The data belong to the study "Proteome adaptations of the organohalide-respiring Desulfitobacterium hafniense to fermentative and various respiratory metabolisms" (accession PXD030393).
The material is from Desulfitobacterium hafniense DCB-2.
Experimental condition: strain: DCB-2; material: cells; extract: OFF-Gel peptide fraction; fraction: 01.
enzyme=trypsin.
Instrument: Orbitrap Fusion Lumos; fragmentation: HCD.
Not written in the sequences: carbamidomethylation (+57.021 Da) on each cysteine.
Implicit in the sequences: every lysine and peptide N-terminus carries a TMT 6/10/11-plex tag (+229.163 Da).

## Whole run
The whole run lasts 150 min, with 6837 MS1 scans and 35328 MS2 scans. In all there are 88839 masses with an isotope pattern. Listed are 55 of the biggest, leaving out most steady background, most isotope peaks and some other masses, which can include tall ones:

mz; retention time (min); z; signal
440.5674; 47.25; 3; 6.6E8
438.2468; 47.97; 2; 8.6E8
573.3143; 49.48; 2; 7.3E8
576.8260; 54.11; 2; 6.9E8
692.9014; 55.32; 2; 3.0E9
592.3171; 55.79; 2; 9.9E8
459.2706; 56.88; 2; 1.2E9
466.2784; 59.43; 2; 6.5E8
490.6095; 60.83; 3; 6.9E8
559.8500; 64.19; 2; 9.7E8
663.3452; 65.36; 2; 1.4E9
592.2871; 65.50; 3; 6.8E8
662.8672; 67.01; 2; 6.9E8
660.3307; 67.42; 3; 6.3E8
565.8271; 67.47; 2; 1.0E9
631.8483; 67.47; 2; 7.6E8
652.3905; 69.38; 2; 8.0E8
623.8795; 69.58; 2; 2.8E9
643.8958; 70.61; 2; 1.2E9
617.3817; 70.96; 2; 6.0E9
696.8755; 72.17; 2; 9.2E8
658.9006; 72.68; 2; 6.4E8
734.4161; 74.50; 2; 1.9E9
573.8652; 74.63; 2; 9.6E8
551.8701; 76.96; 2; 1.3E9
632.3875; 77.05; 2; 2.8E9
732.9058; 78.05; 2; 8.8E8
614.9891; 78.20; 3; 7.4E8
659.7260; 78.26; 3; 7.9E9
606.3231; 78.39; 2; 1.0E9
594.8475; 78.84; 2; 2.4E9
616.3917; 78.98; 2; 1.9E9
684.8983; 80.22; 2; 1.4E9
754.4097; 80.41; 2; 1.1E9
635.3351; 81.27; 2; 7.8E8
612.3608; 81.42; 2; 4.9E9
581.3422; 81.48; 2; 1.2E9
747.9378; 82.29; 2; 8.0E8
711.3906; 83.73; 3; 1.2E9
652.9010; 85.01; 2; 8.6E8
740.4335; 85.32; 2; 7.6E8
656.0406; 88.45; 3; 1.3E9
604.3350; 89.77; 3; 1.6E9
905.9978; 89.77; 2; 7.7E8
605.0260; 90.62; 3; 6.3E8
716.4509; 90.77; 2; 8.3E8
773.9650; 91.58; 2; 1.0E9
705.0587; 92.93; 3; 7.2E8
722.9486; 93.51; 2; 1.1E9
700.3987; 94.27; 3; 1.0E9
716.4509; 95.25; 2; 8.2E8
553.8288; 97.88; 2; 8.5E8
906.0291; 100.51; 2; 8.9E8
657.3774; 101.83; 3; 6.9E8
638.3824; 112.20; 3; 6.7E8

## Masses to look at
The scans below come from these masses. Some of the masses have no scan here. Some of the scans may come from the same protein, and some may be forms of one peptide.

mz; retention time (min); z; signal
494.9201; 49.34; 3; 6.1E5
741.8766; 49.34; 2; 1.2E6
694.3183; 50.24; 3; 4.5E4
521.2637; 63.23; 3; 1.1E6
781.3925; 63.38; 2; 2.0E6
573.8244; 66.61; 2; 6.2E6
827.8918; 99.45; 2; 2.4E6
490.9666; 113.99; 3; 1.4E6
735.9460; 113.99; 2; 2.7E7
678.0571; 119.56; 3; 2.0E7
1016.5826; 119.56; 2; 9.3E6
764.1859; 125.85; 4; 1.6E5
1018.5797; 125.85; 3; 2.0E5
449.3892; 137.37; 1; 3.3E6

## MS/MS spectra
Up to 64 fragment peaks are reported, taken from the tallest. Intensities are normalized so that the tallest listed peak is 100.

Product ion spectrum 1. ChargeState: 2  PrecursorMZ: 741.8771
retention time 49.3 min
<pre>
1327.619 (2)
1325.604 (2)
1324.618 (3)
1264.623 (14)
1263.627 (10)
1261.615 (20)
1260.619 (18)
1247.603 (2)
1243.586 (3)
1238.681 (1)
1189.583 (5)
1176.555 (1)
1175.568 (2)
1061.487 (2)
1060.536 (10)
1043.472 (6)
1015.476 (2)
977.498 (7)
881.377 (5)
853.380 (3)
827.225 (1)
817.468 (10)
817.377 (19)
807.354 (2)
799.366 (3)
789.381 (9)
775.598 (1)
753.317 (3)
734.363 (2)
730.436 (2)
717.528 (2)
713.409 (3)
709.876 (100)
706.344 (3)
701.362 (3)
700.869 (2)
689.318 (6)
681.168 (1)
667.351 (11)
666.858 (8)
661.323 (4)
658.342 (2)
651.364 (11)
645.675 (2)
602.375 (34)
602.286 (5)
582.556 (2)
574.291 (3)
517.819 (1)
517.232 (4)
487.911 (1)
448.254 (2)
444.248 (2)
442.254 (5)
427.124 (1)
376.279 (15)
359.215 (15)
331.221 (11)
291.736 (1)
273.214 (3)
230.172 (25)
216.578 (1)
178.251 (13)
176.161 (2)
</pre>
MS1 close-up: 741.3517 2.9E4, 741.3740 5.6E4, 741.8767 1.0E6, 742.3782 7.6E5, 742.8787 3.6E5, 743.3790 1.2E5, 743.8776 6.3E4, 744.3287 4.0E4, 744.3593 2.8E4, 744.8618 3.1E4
Top candidate: EM[+15.9949]CSQPEK
P(correct): 0.99
Other candidates: n/a
Matched peaks:
<pre>
1327.619 (2) = ?
1325.604 (2) = ?
1324.618 (3) = ?
1264.623 (14) = ?
1263.627 (10) = ?
1261.615 (20) = ?
1260.619 (18) = ?
1247.603 (2) = ?
1243.586 (3) = ?
1238.681 (1) = ?
1189.583 (5) = ?
1176.555 (1) = ?
1175.568 (2) = ?
1061.487 (2) = ?
1060.536 (10) = y7-CH4SO
1043.472 (6) = b7-CH4SO
1015.476 (2) = ?
977.498 (7) = y6
881.377 (5) = b5
853.380 (3) = a5
827.225 (1) = ?
817.468 (10) = y5
817.377 (19) = b5-CH4SO
807.354 (2) = ?
799.366 (3) = ?
789.381 (9) = ?
775.598 (1) = ?
753.317 (3) = b4
734.363 (2) = ?
730.436 (2) = y4
717.528 (2) = ?
713.409 (3) = y4-NH3
709.876 (100) = precursor-CH4SO++
706.344 (3) = ?
701.362 (3) = ?
700.869 (2) = ?
689.318 (6) = b4-CH4SO
681.168 (1) = ?
667.351 (11) = ?
666.858 (8) = ?
661.323 (4) = ?
658.342 (2) = ?
651.364 (11) = ?
645.675 (2) = ?
602.375 (34) = y3
602.286 (5) = b3-CH4SO
582.556 (2) = ?
574.291 (3) = ?
517.819 (1) = ?
517.232 (4) = ?
487.911 (1) = ?
448.254 (2) = ?
444.248 (2) = ?
442.254 (5) = b2-CH4SO
427.124 (1) = ?
376.279 (15) = y1
359.215 (15) = b1
331.221 (11) = a1
291.736 (1) = ?
273.214 (3) = ?
230.172 (25) = intact tag
216.578 (1) = ?
178.251 (13) = ?
176.161 (2) = ?
</pre>

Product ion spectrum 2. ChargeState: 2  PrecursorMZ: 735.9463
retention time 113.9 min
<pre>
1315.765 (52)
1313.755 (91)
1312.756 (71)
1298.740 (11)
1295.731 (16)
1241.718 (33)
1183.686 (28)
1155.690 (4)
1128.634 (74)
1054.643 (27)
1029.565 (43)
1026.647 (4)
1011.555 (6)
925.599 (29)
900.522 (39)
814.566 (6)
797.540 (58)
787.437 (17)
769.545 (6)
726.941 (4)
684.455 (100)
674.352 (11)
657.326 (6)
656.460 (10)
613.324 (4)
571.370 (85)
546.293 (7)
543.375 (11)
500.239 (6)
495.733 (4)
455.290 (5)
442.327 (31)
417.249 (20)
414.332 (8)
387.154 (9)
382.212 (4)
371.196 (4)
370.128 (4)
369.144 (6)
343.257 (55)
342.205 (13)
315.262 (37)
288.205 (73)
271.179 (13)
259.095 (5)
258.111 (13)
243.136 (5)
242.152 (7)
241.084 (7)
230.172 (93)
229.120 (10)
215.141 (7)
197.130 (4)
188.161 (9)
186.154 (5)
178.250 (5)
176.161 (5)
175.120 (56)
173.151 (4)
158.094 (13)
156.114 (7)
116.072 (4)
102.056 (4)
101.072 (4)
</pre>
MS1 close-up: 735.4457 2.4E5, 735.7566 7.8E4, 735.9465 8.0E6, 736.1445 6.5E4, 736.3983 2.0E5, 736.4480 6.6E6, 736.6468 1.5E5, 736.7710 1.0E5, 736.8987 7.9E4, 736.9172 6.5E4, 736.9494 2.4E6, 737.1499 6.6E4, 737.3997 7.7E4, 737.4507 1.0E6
Top candidate: LVELIQEEIR
P(correct): 0.99
Other candidates: n/a
Matched peaks:
<pre>
1315.765 (52) = ?
1313.755 (91) = ?
1312.756 (71) = ?
1298.740 (11) = ?
1295.731 (16) = ?
1241.718 (33) = ?
1183.686 (28) = b8
1155.690 (4) = a8
1128.634 (74) = y9
1054.643 (27) = b7
1029.565 (43) = y8
1026.647 (4) = a7
1011.555 (6) = y8-H2O
925.599 (29) = b6
900.522 (39) = y7
814.566 (6) = ?
797.540 (58) = b5
787.437 (17) = y6
769.545 (6) = a5
726.941 (4) = precursor-H2O++
684.455 (100) = b4
674.352 (11) = y5
657.326 (6) = y5-NH3
656.460 (10) = a4
613.324 (4) = ?
571.370 (85) = b3
546.293 (7) = y4
543.375 (11) = a3
500.239 (6) = IQEE internal
495.733 (4) = ?
455.290 (5) = VELI internal
442.327 (31) = b2
417.249 (20) = y3
414.332 (8) = a2
387.154 (9) = QEE internal
382.212 (4) = ?
371.196 (4) = IQE internal
370.128 (4) = ?
369.144 (6) = QEE-H2O internal
343.257 (55) = b1
342.205 (13) = VEL internal
315.262 (37) = a1
288.205 (73) = y2
271.179 (13) = y2-NH3
259.095 (5) = EE internal
258.111 (13) = QE internal
243.136 (5) = EL internal
242.152 (7) = IQ internal
241.084 (7) = EE-H2O internal
230.172 (93) = intact tag
229.120 (10) = VE internal
215.141 (7) = EL-CO internal
197.130 (4) = ?
188.161 (9) = ?
186.154 (5) = ?
178.250 (5) = ?
176.161 (5) = ?
175.120 (56) = y1
173.151 (4) = ?
158.094 (13) = y1-NH3
156.114 (7) = ?
116.072 (4) = ?
102.056 (4) = imm(E)
101.072 (4) = imm(Q)
</pre>

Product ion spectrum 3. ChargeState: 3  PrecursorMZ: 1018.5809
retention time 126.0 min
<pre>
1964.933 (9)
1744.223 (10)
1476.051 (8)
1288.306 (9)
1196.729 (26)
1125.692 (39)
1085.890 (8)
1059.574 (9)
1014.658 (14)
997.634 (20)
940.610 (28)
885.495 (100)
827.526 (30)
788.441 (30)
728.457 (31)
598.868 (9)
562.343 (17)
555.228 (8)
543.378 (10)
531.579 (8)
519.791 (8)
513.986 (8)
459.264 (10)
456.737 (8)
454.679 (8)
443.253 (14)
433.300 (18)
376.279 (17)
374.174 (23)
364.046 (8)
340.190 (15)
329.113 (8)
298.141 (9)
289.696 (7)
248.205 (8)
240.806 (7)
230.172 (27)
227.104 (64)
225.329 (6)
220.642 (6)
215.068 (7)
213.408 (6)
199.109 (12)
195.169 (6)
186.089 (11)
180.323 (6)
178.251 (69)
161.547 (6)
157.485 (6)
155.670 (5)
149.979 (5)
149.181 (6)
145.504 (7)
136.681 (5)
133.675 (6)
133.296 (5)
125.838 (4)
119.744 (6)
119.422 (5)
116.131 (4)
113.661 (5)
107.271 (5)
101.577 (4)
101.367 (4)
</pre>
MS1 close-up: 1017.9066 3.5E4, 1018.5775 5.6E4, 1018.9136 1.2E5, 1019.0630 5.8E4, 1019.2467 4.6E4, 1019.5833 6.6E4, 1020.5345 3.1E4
Top candidate: TIVQGVLGQAPELFPEFLPPEEGK
P(correct): 0.99
Other candidates: n/a
Matched peaks:
<pre>
1964.933 (9) = ?
1744.223 (10) = ?
1476.051 (8) = ?
1288.306 (9) = ?
1196.729 (26) = b10
1125.692 (39) = b9
1085.890 (8) = ?
1059.574 (9) = ?
1014.658 (14) = ?
997.634 (20) = b8
940.610 (28) = b7
885.495 (100) = y6
827.526 (30) = b6
788.441 (30) = y5
728.457 (31) = b5
598.868 (9) = ?
562.343 (17) = y3
555.228 (8) = ?
543.378 (10) = b3
531.579 (8) = ?
519.791 (8) = ?
513.986 (8) = ?
459.264 (10) = ?
456.737 (8) = ?
454.679 (8) = ?
443.253 (14) = y6++
433.300 (18) = y2
376.279 (17) = y1
374.174 (23) = FPE internal
364.046 (8) = ?
340.190 (15) = PEL internal
329.113 (8) = ?
298.141 (9) = APE internal
289.696 (7) = ?
248.205 (8) = ?
240.806 (7) = ?
230.172 (27) = intact tag
227.104 (64) = PE internal
225.329 (6) = ?
220.642 (6) = ?
215.068 (7) = ?
213.408 (6) = ?
199.109 (12) = PE-CO internal
195.169 (6) = ?
186.089 (11) = QG internal
180.323 (6) = ?
178.251 (69) = ?
161.547 (6) = ?
157.485 (6) = ?
155.670 (5) = ?
149.979 (5) = ?
149.181 (6) = ?
145.504 (7) = ?
136.681 (5) = ?
133.675 (6) = ?
133.296 (5) = ?
125.838 (4) = ?
119.744 (6) = ?
119.422 (5) = ?
116.131 (4) = ?
113.661 (5) = ?
107.271 (5) = ?
101.577 (4) = ?
101.367 (4) = ?
</pre>

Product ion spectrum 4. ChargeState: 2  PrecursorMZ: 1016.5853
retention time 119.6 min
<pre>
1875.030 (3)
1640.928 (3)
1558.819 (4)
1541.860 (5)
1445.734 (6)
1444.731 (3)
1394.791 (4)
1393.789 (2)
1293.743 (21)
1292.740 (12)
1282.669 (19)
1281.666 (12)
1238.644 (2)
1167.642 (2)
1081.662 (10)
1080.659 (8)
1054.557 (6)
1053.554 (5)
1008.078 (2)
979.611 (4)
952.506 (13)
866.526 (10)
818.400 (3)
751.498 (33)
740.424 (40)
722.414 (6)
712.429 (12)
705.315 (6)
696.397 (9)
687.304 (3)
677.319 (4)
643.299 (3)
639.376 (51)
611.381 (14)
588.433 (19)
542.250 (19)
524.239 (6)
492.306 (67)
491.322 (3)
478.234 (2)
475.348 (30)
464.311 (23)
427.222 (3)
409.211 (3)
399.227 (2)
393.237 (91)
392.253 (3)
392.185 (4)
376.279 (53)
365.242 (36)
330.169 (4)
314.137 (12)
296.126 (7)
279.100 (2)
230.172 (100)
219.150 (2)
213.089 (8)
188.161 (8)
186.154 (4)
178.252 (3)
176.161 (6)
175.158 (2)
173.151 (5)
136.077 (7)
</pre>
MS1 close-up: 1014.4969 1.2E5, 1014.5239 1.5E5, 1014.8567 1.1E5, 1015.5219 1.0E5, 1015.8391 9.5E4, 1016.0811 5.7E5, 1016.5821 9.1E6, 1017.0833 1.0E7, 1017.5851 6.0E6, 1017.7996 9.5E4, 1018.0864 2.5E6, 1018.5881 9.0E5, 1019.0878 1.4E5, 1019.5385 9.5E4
Top candidate: YVFTPDTLDYLVK
P(correct): 0.99
Other candidates: n/a
Matched peaks:
<pre>
1875.030 (3) = ?
1640.928 (3) = ?
1558.819 (4) = ?
1541.860 (5) = ?
1445.734 (6) = ?
1444.731 (3) = b10
1394.791 (4) = ?
1393.789 (2) = y10
1293.743 (21) = ?
1292.740 (12) = y9
1282.669 (19) = ?
1281.666 (12) = b9
1238.644 (2) = ?
1167.642 (2) = ?
1081.662 (10) = y7 isotope
1080.659 (8) = y7
1054.557 (6) = b7 isotope
1053.554 (5) = b7
1008.078 (2) = precursor-NH3++
979.611 (4) = y6
952.506 (13) = b6
866.526 (10) = y5
818.400 (3) = ?
751.498 (33) = y4
740.424 (40) = b4
722.414 (6) = b4-H2O
712.429 (12) = a4
705.315 (6) = PDTLDY internal
696.397 (9) = ?
687.304 (3) = ?
677.319 (4) = ?
643.299 (3) = ?
639.376 (51) = b3
611.381 (14) = a3
588.433 (19) = y3
542.250 (19) = PDTLD internal
524.239 (6) = ?
492.306 (67) = b2
491.322 (3) = ?
478.234 (2) = ?
475.348 (30) = y2
464.311 (23) = a2
427.222 (3) = PDTL internal
409.211 (3) = ?
399.227 (2) = ?
393.237 (91) = b1
392.253 (3) = ?
392.185 (4) = LDY internal
376.279 (53) = y1
365.242 (36) = a1
330.169 (4) = DTL internal
314.137 (12) = TPD internal
296.126 (7) = TPD-H2O internal
279.100 (2) = DY internal
230.172 (100) = intact tag
219.150 (2) = ?
213.089 (8) = PD internal
188.161 (8) = ?
186.154 (4) = ?
178.252 (3) = ?
176.161 (6) = ?
175.158 (2) = ?
173.151 (5) = ?
136.077 (7) = imm(Y)
</pre>

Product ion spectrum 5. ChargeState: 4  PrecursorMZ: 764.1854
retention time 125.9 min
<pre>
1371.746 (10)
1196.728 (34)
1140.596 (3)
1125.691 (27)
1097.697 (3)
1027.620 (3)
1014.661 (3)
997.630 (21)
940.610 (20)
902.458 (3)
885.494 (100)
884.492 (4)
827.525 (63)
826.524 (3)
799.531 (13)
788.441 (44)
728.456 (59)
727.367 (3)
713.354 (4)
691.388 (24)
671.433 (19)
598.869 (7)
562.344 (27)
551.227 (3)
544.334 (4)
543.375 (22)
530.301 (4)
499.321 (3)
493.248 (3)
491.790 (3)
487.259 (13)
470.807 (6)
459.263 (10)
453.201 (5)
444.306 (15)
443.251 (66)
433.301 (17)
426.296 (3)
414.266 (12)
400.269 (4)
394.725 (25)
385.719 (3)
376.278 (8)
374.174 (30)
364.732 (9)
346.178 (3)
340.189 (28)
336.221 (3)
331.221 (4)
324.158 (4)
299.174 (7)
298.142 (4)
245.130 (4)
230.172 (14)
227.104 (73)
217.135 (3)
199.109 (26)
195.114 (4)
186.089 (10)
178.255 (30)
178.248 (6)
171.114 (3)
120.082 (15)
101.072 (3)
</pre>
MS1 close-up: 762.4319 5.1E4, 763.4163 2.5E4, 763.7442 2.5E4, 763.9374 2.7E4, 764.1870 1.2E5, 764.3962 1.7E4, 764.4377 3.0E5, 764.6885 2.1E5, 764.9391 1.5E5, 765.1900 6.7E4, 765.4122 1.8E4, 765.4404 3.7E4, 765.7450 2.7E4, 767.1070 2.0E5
Same neutral mass as scan 3, in a different charge state and at about the same time. The peaks in common include that scan's b9, b10, y1, y2, y3, y5, y6 and y6++.
Top candidate: TIVQGVLGQAPELFPEFLPPEEGK
P(correct): 0.99
Other candidates: n/a
Matched peaks:
<pre>
1371.746 (10) = y10
1196.728 (34) = b10
1140.596 (3) = ?
1125.691 (27) = b9
1097.697 (3) = a9
1027.620 (3) = ?
1014.661 (3) = ?
997.630 (21) = b8
940.610 (20) = b7
902.458 (3) = ?
885.494 (100) = y6
884.492 (4) = ?
827.525 (63) = b6
826.524 (3) = ?
799.531 (13) = a6
788.441 (44) = y5
728.456 (59) = b5
727.367 (3) = ?
713.354 (4) = PELFPE internal
691.388 (24) = y4
671.433 (19) = b4
598.869 (7) = ?
562.344 (27) = y3
551.227 (3) = ?
544.334 (4) = y3-H2O
543.375 (22) = b3
530.301 (4) = ?
499.321 (3) = ?
493.248 (3) = ?
491.790 (3) = ?
487.259 (13) = PELF internal
470.807 (6) = ?
459.263 (10) = ?
453.201 (5) = PPEE internal
444.306 (15) = b2
443.251 (66) = y6++
433.301 (17) = y2
426.296 (3) = b2-H2O
414.266 (12) = ?
400.269 (4) = ?
394.725 (25) = y5++
385.719 (3) = y5-H2O++
376.278 (8) = y1
374.174 (30) = FPE internal
364.732 (9) = ?
346.178 (3) = ?
340.189 (28) = PEL internal
336.221 (3) = ?
331.221 (4) = b1
324.158 (4) = PPE internal
299.174 (7) = LGQ internal
298.142 (4) = APE internal
245.130 (4) = FP internal
230.172 (14) = intact tag
227.104 (73) = PE internal
217.135 (3) = FP-CO internal
199.109 (26) = PE-CO internal
195.114 (4) = PP internal
186.089 (10) = QG internal
178.255 (30) = ?
178.248 (6) = ?
171.114 (3) = LG internal
120.082 (15) = imm(F)
101.072 (3) = imm(Q)
</pre>

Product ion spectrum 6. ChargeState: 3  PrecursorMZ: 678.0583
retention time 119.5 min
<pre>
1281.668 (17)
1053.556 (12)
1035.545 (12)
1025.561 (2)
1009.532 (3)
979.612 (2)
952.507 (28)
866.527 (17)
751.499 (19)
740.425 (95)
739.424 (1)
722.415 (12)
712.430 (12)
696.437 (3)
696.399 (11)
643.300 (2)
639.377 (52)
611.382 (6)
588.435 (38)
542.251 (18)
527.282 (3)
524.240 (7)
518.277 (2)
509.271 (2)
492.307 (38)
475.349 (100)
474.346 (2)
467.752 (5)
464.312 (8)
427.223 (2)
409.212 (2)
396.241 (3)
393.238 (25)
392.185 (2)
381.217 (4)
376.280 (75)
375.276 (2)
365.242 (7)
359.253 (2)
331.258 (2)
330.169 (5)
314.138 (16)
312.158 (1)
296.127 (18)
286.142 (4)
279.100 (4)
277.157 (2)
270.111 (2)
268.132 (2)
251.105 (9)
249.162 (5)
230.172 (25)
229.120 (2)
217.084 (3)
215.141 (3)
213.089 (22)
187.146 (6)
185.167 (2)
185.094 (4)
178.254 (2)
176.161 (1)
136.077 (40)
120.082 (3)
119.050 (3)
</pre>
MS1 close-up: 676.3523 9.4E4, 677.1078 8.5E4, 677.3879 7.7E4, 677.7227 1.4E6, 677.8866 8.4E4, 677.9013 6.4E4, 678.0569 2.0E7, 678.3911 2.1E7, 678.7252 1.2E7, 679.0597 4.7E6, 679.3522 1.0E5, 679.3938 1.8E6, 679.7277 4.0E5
Same neutral mass as scan 4, in a different charge state and at about the same time. Recurring here: that scan's b7, b9, y1, y2, y3, y4, y5 and y6.
Top candidate: YVFTPDTLDYLVK
P(correct): 0.99
Other candidates: n/a
Matched peaks:
<pre>
1281.668 (17) = b9
1053.556 (12) = b7
1035.545 (12) = b7-H2O
1025.561 (2) = a7
1009.532 (3) = ?
979.612 (2) = y6
952.507 (28) = b6
866.527 (17) = y5
751.499 (19) = y4
740.425 (95) = b4
739.424 (1) = ?
722.415 (12) = b4-H2O
712.430 (12) = a4
696.437 (3) = ?
696.399 (11) = ?
643.300 (2) = ?
639.377 (52) = b3
611.382 (6) = a3
588.435 (38) = y3
542.251 (18) = PDTLD internal
527.282 (3) = ?
524.240 (7) = ?
518.277 (2) = ?
509.271 (2) = ?
492.307 (38) = b2
475.349 (100) = y2
474.346 (2) = ?
467.752 (5) = ?
464.312 (8) = a2
427.223 (2) = PDTL internal
409.212 (2) = ?
396.241 (3) = ?
393.238 (25) = b1
392.185 (2) = LDY internal
381.217 (4) = ?
376.280 (75) = y1
375.276 (2) = ?
365.242 (7) = a1
359.253 (2) = y1-NH3
331.258 (2) = ?
330.169 (5) = DTL internal
314.138 (16) = TPD internal
312.158 (1) = DTL-H2O internal
296.127 (18) = TPD-H2O internal
286.142 (4) = ?
279.100 (4) = DY internal
277.157 (2) = YL internal
270.111 (2) = ?
268.132 (2) = ?
251.105 (9) = DY-CO internal
249.162 (5) = YL-CO internal
230.172 (25) = intact tag
229.120 (2) = LD internal
217.084 (3) = DT internal
215.141 (3) = TL internal
213.089 (22) = PD internal
187.146 (6) = TL-CO internal
185.167 (2) = ?
185.094 (4) = PD-CO internal
178.254 (2) = ?
176.161 (1) = ?
136.077 (40) = imm(Y)
120.082 (3) = imm(F)
119.050 (3) = ?
</pre>

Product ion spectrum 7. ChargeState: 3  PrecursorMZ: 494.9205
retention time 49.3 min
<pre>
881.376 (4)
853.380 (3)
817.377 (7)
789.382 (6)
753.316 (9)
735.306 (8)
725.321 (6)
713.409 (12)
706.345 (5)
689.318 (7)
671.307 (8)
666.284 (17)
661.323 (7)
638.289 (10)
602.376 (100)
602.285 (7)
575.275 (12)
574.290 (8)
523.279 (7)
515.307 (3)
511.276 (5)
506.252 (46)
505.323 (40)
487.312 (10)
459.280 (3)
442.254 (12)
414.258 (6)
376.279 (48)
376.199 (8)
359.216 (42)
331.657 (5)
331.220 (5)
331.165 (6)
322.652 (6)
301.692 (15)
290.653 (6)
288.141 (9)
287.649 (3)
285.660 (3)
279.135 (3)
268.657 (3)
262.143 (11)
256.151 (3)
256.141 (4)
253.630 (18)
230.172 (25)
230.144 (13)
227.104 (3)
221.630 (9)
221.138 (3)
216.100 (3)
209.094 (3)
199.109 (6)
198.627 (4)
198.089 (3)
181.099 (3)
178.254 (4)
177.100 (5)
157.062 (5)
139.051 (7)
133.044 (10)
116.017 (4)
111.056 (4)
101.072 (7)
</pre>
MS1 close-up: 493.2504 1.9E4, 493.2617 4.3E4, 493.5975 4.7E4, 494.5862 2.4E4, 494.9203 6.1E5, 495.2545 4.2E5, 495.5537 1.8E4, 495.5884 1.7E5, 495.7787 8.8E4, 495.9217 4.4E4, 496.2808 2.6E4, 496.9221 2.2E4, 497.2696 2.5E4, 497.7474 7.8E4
Same neutral mass as scan 1, at another charge and at about the same time. The peaks in common include that scan's b1, b4, b5, y1 and y3.
Top candidate: EM[+15.9949]CSQPEK
P(correct): 0.99
Other candidates: n/a
Matched peaks:
<pre>
881.376 (4) = b5
853.380 (3) = a5
817.377 (7) = b5-CH4SO
789.382 (6) = ?
753.316 (9) = b4
735.306 (8) = b4-H2O
725.321 (6) = a4
713.409 (12) = y4-NH3
706.345 (5) = ?
689.318 (7) = b4-CH4SO
671.307 (8) = ?
666.284 (17) = b3
661.323 (7) = ?
638.289 (10) = a3
602.376 (100) = y3
602.285 (7) = b3-CH4SO
575.275 (12) = ?
574.290 (8) = ?
523.279 (7) = ?
515.307 (3) = ?
511.276 (5) = ?
506.252 (46) = b2
505.323 (40) = y2
487.312 (10) = y2-H2O
459.280 (3) = ?
442.254 (12) = b2-CH4SO
414.258 (6) = ?
376.279 (48) = y1
376.199 (8) = ?
359.216 (42) = b1
331.657 (5) = ?
331.220 (5) = a1
331.165 (6) = ?
322.652 (6) = ?
301.692 (15) = y3++
290.653 (6) = ?
288.141 (9) = ?
287.649 (3) = ?
285.660 (3) = ?
279.135 (3) = ?
268.657 (3) = ?
262.143 (11) = ?
256.151 (3) = ?
256.141 (4) = ?
253.630 (18) = ?
230.172 (25) = intact tag
230.144 (13) = ?
227.104 (3) = PE internal
221.630 (9) = ?
221.138 (3) = ?
216.100 (3) = SQ internal
209.094 (3) = PE-H2O internal
199.109 (6) = PE-CO internal
198.627 (4) = ?
198.089 (3) = SQ-H2O internal
181.099 (3) = ?
178.254 (4) = ?
177.100 (5) = ?
157.062 (5) = ?
139.051 (7) = ?
133.044 (10) = imm(C(cam))
116.017 (4) = ?
111.056 (4) = ?
101.072 (7) = imm(Q)
</pre>

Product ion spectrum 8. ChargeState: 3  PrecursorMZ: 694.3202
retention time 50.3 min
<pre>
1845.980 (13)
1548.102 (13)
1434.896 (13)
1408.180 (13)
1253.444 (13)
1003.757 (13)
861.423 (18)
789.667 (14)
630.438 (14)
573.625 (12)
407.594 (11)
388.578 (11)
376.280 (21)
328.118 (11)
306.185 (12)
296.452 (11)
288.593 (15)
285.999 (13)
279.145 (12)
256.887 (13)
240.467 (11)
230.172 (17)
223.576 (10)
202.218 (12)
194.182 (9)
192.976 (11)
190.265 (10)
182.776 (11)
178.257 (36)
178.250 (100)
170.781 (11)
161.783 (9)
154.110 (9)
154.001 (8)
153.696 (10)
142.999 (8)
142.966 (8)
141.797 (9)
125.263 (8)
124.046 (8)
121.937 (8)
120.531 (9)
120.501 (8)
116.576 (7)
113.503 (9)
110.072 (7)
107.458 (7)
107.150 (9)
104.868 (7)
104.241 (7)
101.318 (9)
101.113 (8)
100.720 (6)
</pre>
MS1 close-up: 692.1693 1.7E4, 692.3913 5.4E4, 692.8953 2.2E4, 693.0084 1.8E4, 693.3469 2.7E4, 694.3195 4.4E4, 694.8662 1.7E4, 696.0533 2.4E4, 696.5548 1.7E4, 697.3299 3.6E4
Top candidate: no peptide assigned

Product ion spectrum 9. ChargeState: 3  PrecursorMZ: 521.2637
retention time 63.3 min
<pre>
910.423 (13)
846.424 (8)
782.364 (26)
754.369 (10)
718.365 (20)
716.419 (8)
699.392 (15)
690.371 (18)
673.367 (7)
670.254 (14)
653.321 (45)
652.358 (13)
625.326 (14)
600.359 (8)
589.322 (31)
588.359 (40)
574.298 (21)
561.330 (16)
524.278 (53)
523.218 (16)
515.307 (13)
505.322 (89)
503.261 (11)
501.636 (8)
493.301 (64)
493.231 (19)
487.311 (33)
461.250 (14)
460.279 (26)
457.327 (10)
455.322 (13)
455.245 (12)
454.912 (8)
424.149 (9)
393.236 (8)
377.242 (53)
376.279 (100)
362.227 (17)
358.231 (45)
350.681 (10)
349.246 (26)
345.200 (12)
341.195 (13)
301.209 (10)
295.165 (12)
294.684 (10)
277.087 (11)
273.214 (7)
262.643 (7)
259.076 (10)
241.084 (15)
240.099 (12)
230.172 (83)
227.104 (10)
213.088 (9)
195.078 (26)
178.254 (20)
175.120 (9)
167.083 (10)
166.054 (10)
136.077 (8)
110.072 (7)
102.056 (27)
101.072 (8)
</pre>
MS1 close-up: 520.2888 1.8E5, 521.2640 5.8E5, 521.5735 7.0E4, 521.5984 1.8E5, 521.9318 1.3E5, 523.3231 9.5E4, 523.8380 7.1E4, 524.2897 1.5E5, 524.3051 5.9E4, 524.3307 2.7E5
Top candidate: FM[+15.9949]EEQM[+15.9949]EK
P(correct): 0.99
Other candidates: n/a
Matched peaks:
<pre>
910.423 (13) = b5
846.424 (8) = b5-CH4SO
782.364 (26) = b4
754.369 (10) = a4
718.365 (20) = b4-CH4SO
716.419 (8) = y4-CH4SO
699.392 (15) = ?
690.371 (18) = ?
673.367 (7) = ?
670.254 (14) = ?
653.321 (45) = b3
652.358 (13) = y3
625.326 (14) = a3
600.359 (8) = ?
589.322 (31) = b3-CH4SO
588.359 (40) = y3-CH4SO
574.298 (21) = ?
561.330 (16) = ?
524.278 (53) = b2
523.218 (16) = ?
515.307 (13) = ?
505.322 (89) = y2
503.261 (11) = ?
501.636 (8) = ?
493.301 (64) = ?
493.231 (19) = ?
487.311 (33) = y2-H2O
461.250 (14) = ?
460.279 (26) = b2-CH4SO
457.327 (10) = ?
455.322 (13) = ?
455.245 (12) = ?
454.912 (8) = ?
424.149 (9) = ?
393.236 (8) = ?
377.242 (53) = b1
376.279 (100) = y1
362.227 (17) = ?
358.231 (45) = ?
350.681 (10) = ?
349.246 (26) = a1
345.200 (12) = ?
341.195 (13) = ?
301.209 (10) = ?
295.165 (12) = ?
294.684 (10) = ?
277.087 (11) = ?
273.214 (7) = ?
262.643 (7) = ?
259.076 (10) = ?
241.084 (15) = ?
240.099 (12) = ?
230.172 (83) = intact tag
227.104 (10) = ?
213.088 (9) = ?
195.078 (26) = ?
178.254 (20) = ?
175.120 (9) = ?
167.083 (10) = ?
166.054 (10) = ?
136.077 (8) = ?
110.072 (7) = ?
102.056 (27) = imm(E)
101.072 (8) = imm(Q)
</pre>

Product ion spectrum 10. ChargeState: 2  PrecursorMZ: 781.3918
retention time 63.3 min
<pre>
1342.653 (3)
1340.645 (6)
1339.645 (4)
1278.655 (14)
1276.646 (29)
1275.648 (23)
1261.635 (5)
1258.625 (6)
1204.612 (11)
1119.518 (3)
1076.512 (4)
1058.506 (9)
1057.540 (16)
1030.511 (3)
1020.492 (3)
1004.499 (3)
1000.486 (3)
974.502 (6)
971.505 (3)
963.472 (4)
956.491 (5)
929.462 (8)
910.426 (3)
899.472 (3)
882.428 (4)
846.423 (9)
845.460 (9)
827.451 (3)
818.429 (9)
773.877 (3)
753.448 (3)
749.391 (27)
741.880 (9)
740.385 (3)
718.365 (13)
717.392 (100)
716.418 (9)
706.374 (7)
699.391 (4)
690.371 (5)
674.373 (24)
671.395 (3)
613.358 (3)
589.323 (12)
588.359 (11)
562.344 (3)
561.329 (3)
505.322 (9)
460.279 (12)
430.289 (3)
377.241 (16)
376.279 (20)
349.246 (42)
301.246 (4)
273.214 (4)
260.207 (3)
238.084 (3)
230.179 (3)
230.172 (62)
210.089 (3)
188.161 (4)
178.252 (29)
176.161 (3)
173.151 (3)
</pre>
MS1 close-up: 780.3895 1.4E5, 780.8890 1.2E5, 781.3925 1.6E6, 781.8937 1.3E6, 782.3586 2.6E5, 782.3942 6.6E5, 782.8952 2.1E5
The same neutral mass as scan 9, at another charge and at about the same time. Shared peaks include that scan's b1, b5, y1 and y2.
Top candidate: FM[+15.9949]EEQM[+15.9949]EK
P(correct): 0.90
Other candidates: n/a
Matched peaks:
<pre>
1342.653 (3) = ?
1340.645 (6) = ?
1339.645 (4) = ?
1278.655 (14) = ?
1276.646 (29) = ?
1275.648 (23) = ?
1261.635 (5) = ?
1258.625 (6) = ?
1204.612 (11) = ?
1119.518 (3) = ?
1076.512 (4) = ?
1058.506 (9) = ?
1057.540 (16) = ?
1030.511 (3) = ?
1020.492 (3) = y6-H2O
1004.499 (3) = ?
1000.486 (3) = ?
974.502 (6) = y6-CH4SO
971.505 (3) = ?
963.472 (4) = ?
956.491 (5) = ?
929.462 (8) = ?
910.426 (3) = b5
899.472 (3) = ?
882.428 (4) = a5
846.423 (9) = b5-CH4SO
845.460 (9) = y5-CH4SO
827.451 (3) = ?
818.429 (9) = ?
773.877 (3) = ?
753.448 (3) = ?
749.391 (27) = precursor-CH4SO++
741.880 (9) = ?
740.385 (3) = ?
718.365 (13) = b4-CH4SO
717.392 (100) = ?
716.418 (9) = y4-CH4SO
706.374 (7) = ?
699.391 (4) = ?
690.371 (5) = ?
674.373 (24) = ?
671.395 (3) = ?
613.358 (3) = ?
589.323 (12) = ?
588.359 (11) = y3-CH4SO
562.344 (3) = ?
561.329 (3) = ?
505.322 (9) = y2
460.279 (12) = b2-CH4SO
430.289 (3) = ?
377.241 (16) = b1
376.279 (20) = y1
349.246 (42) = a1
301.246 (4) = ?
273.214 (4) = ?
260.207 (3) = ?
238.084 (3) = ?
230.179 (3) = ?
230.172 (62) = intact tag
210.089 (3) = ?
188.161 (4) = ?
178.252 (29) = ?
176.161 (3) = ?
173.151 (3) = ?
</pre>

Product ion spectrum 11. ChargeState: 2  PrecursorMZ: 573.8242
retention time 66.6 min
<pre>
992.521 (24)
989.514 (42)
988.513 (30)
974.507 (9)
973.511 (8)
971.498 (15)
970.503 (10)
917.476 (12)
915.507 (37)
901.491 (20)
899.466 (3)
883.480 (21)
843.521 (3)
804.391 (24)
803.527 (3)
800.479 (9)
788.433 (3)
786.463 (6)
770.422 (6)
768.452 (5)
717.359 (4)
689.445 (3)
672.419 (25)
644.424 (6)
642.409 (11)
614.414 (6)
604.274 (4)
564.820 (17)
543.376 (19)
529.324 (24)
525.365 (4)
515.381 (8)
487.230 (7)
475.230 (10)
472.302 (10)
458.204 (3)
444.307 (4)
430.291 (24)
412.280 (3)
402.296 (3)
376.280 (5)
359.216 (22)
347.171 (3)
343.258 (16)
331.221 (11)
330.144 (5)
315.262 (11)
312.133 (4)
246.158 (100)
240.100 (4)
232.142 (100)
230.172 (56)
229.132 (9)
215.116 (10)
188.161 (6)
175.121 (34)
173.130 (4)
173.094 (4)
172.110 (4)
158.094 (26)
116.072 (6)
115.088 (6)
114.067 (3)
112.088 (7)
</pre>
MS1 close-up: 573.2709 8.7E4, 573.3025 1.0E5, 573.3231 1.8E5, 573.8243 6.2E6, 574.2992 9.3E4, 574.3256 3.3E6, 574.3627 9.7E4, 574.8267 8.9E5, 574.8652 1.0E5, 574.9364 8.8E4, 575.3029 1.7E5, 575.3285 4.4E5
Top candidate: LSIEQDGR
P(correct): 0.99
Other candidates: n/a
Matched peaks:
<pre>
992.521 (24) = ?
989.514 (42) = ?
988.513 (30) = ?
974.507 (9) = ?
973.511 (8) = ?
971.498 (15) = ?
970.503 (10) = ?
917.476 (12) = ?
915.507 (37) = b6
901.491 (20) = ?
899.466 (3) = ?
883.480 (21) = ?
843.521 (3) = ?
804.391 (24) = y7
803.527 (3) = ?
800.479 (9) = b5
788.433 (3) = ?
786.463 (6) = ?
770.422 (6) = ?
768.452 (5) = ?
717.359 (4) = y6
689.445 (3) = ?
672.419 (25) = b4
644.424 (6) = a4
642.409 (11) = ?
614.414 (6) = ?
604.274 (4) = y5
564.820 (17) = precursor-H2O++
543.376 (19) = b3
529.324 (24) = ?
525.365 (4) = b3-H2O
515.381 (8) = a3
487.230 (7) = ?
475.230 (10) = y4
472.302 (10) = ?
458.204 (3) = y4-NH3
444.307 (4) = ?
430.291 (24) = b2
412.280 (3) = b2-H2O
402.296 (3) = a2
376.280 (5) = ?
359.216 (22) = ?
347.171 (3) = y3
343.258 (16) = b1
331.221 (11) = ?
330.144 (5) = y3-NH3
315.262 (11) = a1
312.133 (4) = ?
246.158 (100) = ?
240.100 (4) = ?
232.142 (100) = y2
230.172 (56) = intact tag
229.132 (9) = ?
215.116 (10) = y2-NH3
188.161 (6) = ?
175.121 (34) = y1
173.130 (4) = ?
173.094 (4) = ?
172.110 (4) = ?
158.094 (26) = y1-NH3
116.072 (6) = ?
115.088 (6) = ?
114.067 (3) = ?
112.088 (7) = imm(R-NH3)
</pre>

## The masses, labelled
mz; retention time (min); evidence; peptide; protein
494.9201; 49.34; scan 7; EM[+15.9949]CSQPEK; DegV family protein (B8FWG0)
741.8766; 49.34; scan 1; EM[+15.9949]CSQPEK; DegV family protein (B8FWG0)
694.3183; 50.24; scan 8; unknown; -
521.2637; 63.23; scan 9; FM[+15.9949]EEQM[+15.9949]EK; ATP-dependent DNA helicase RecG (B8FS62)
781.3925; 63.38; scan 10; FM[+15.9949]EEQM[+15.9949]EK; ATP-dependent DNA helicase RecG (B8FS62)
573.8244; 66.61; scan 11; LSIEQDGR; ATP-dependent DNA helicase RecG (B8FS62)
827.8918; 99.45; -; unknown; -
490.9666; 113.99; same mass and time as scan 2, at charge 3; LVELIQEEIR; DegV family protein (B8FWG0)
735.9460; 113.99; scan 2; LVELIQEEIR; DegV family protein (B8FWG0)
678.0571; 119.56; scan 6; YVFTPDTLDYLVK; DegV family protein (B8FWG0)
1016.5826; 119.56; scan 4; YVFTPDTLDYLVK; DegV family protein (B8FWG0)
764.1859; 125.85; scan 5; TIVQGVLGQAPELFPEFLPPEEGK; ATP-dependent DNA helicase RecG (B8FS62)
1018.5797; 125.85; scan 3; TIVQGVLGQAPELFPEFLPPEEGK; ATP-dependent DNA helicase RecG (B8FS62)
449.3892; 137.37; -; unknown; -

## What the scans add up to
- Scans 1, 2, 4, 6 and 7: 3 peptides of DegV family protein (Dhaf_2746, B8FWG0). These scans cover residues 104-111, 157-169 and 214-223 of its 281 residues.
- Scans 3, 5, 9, 10 and 11: 3 peptides of ATP-dependent DNA helicase RecG (Dhaf_3834, B8FS62). These scans cover residues 216-223, 293-316 and 590-597 of its 805 residues.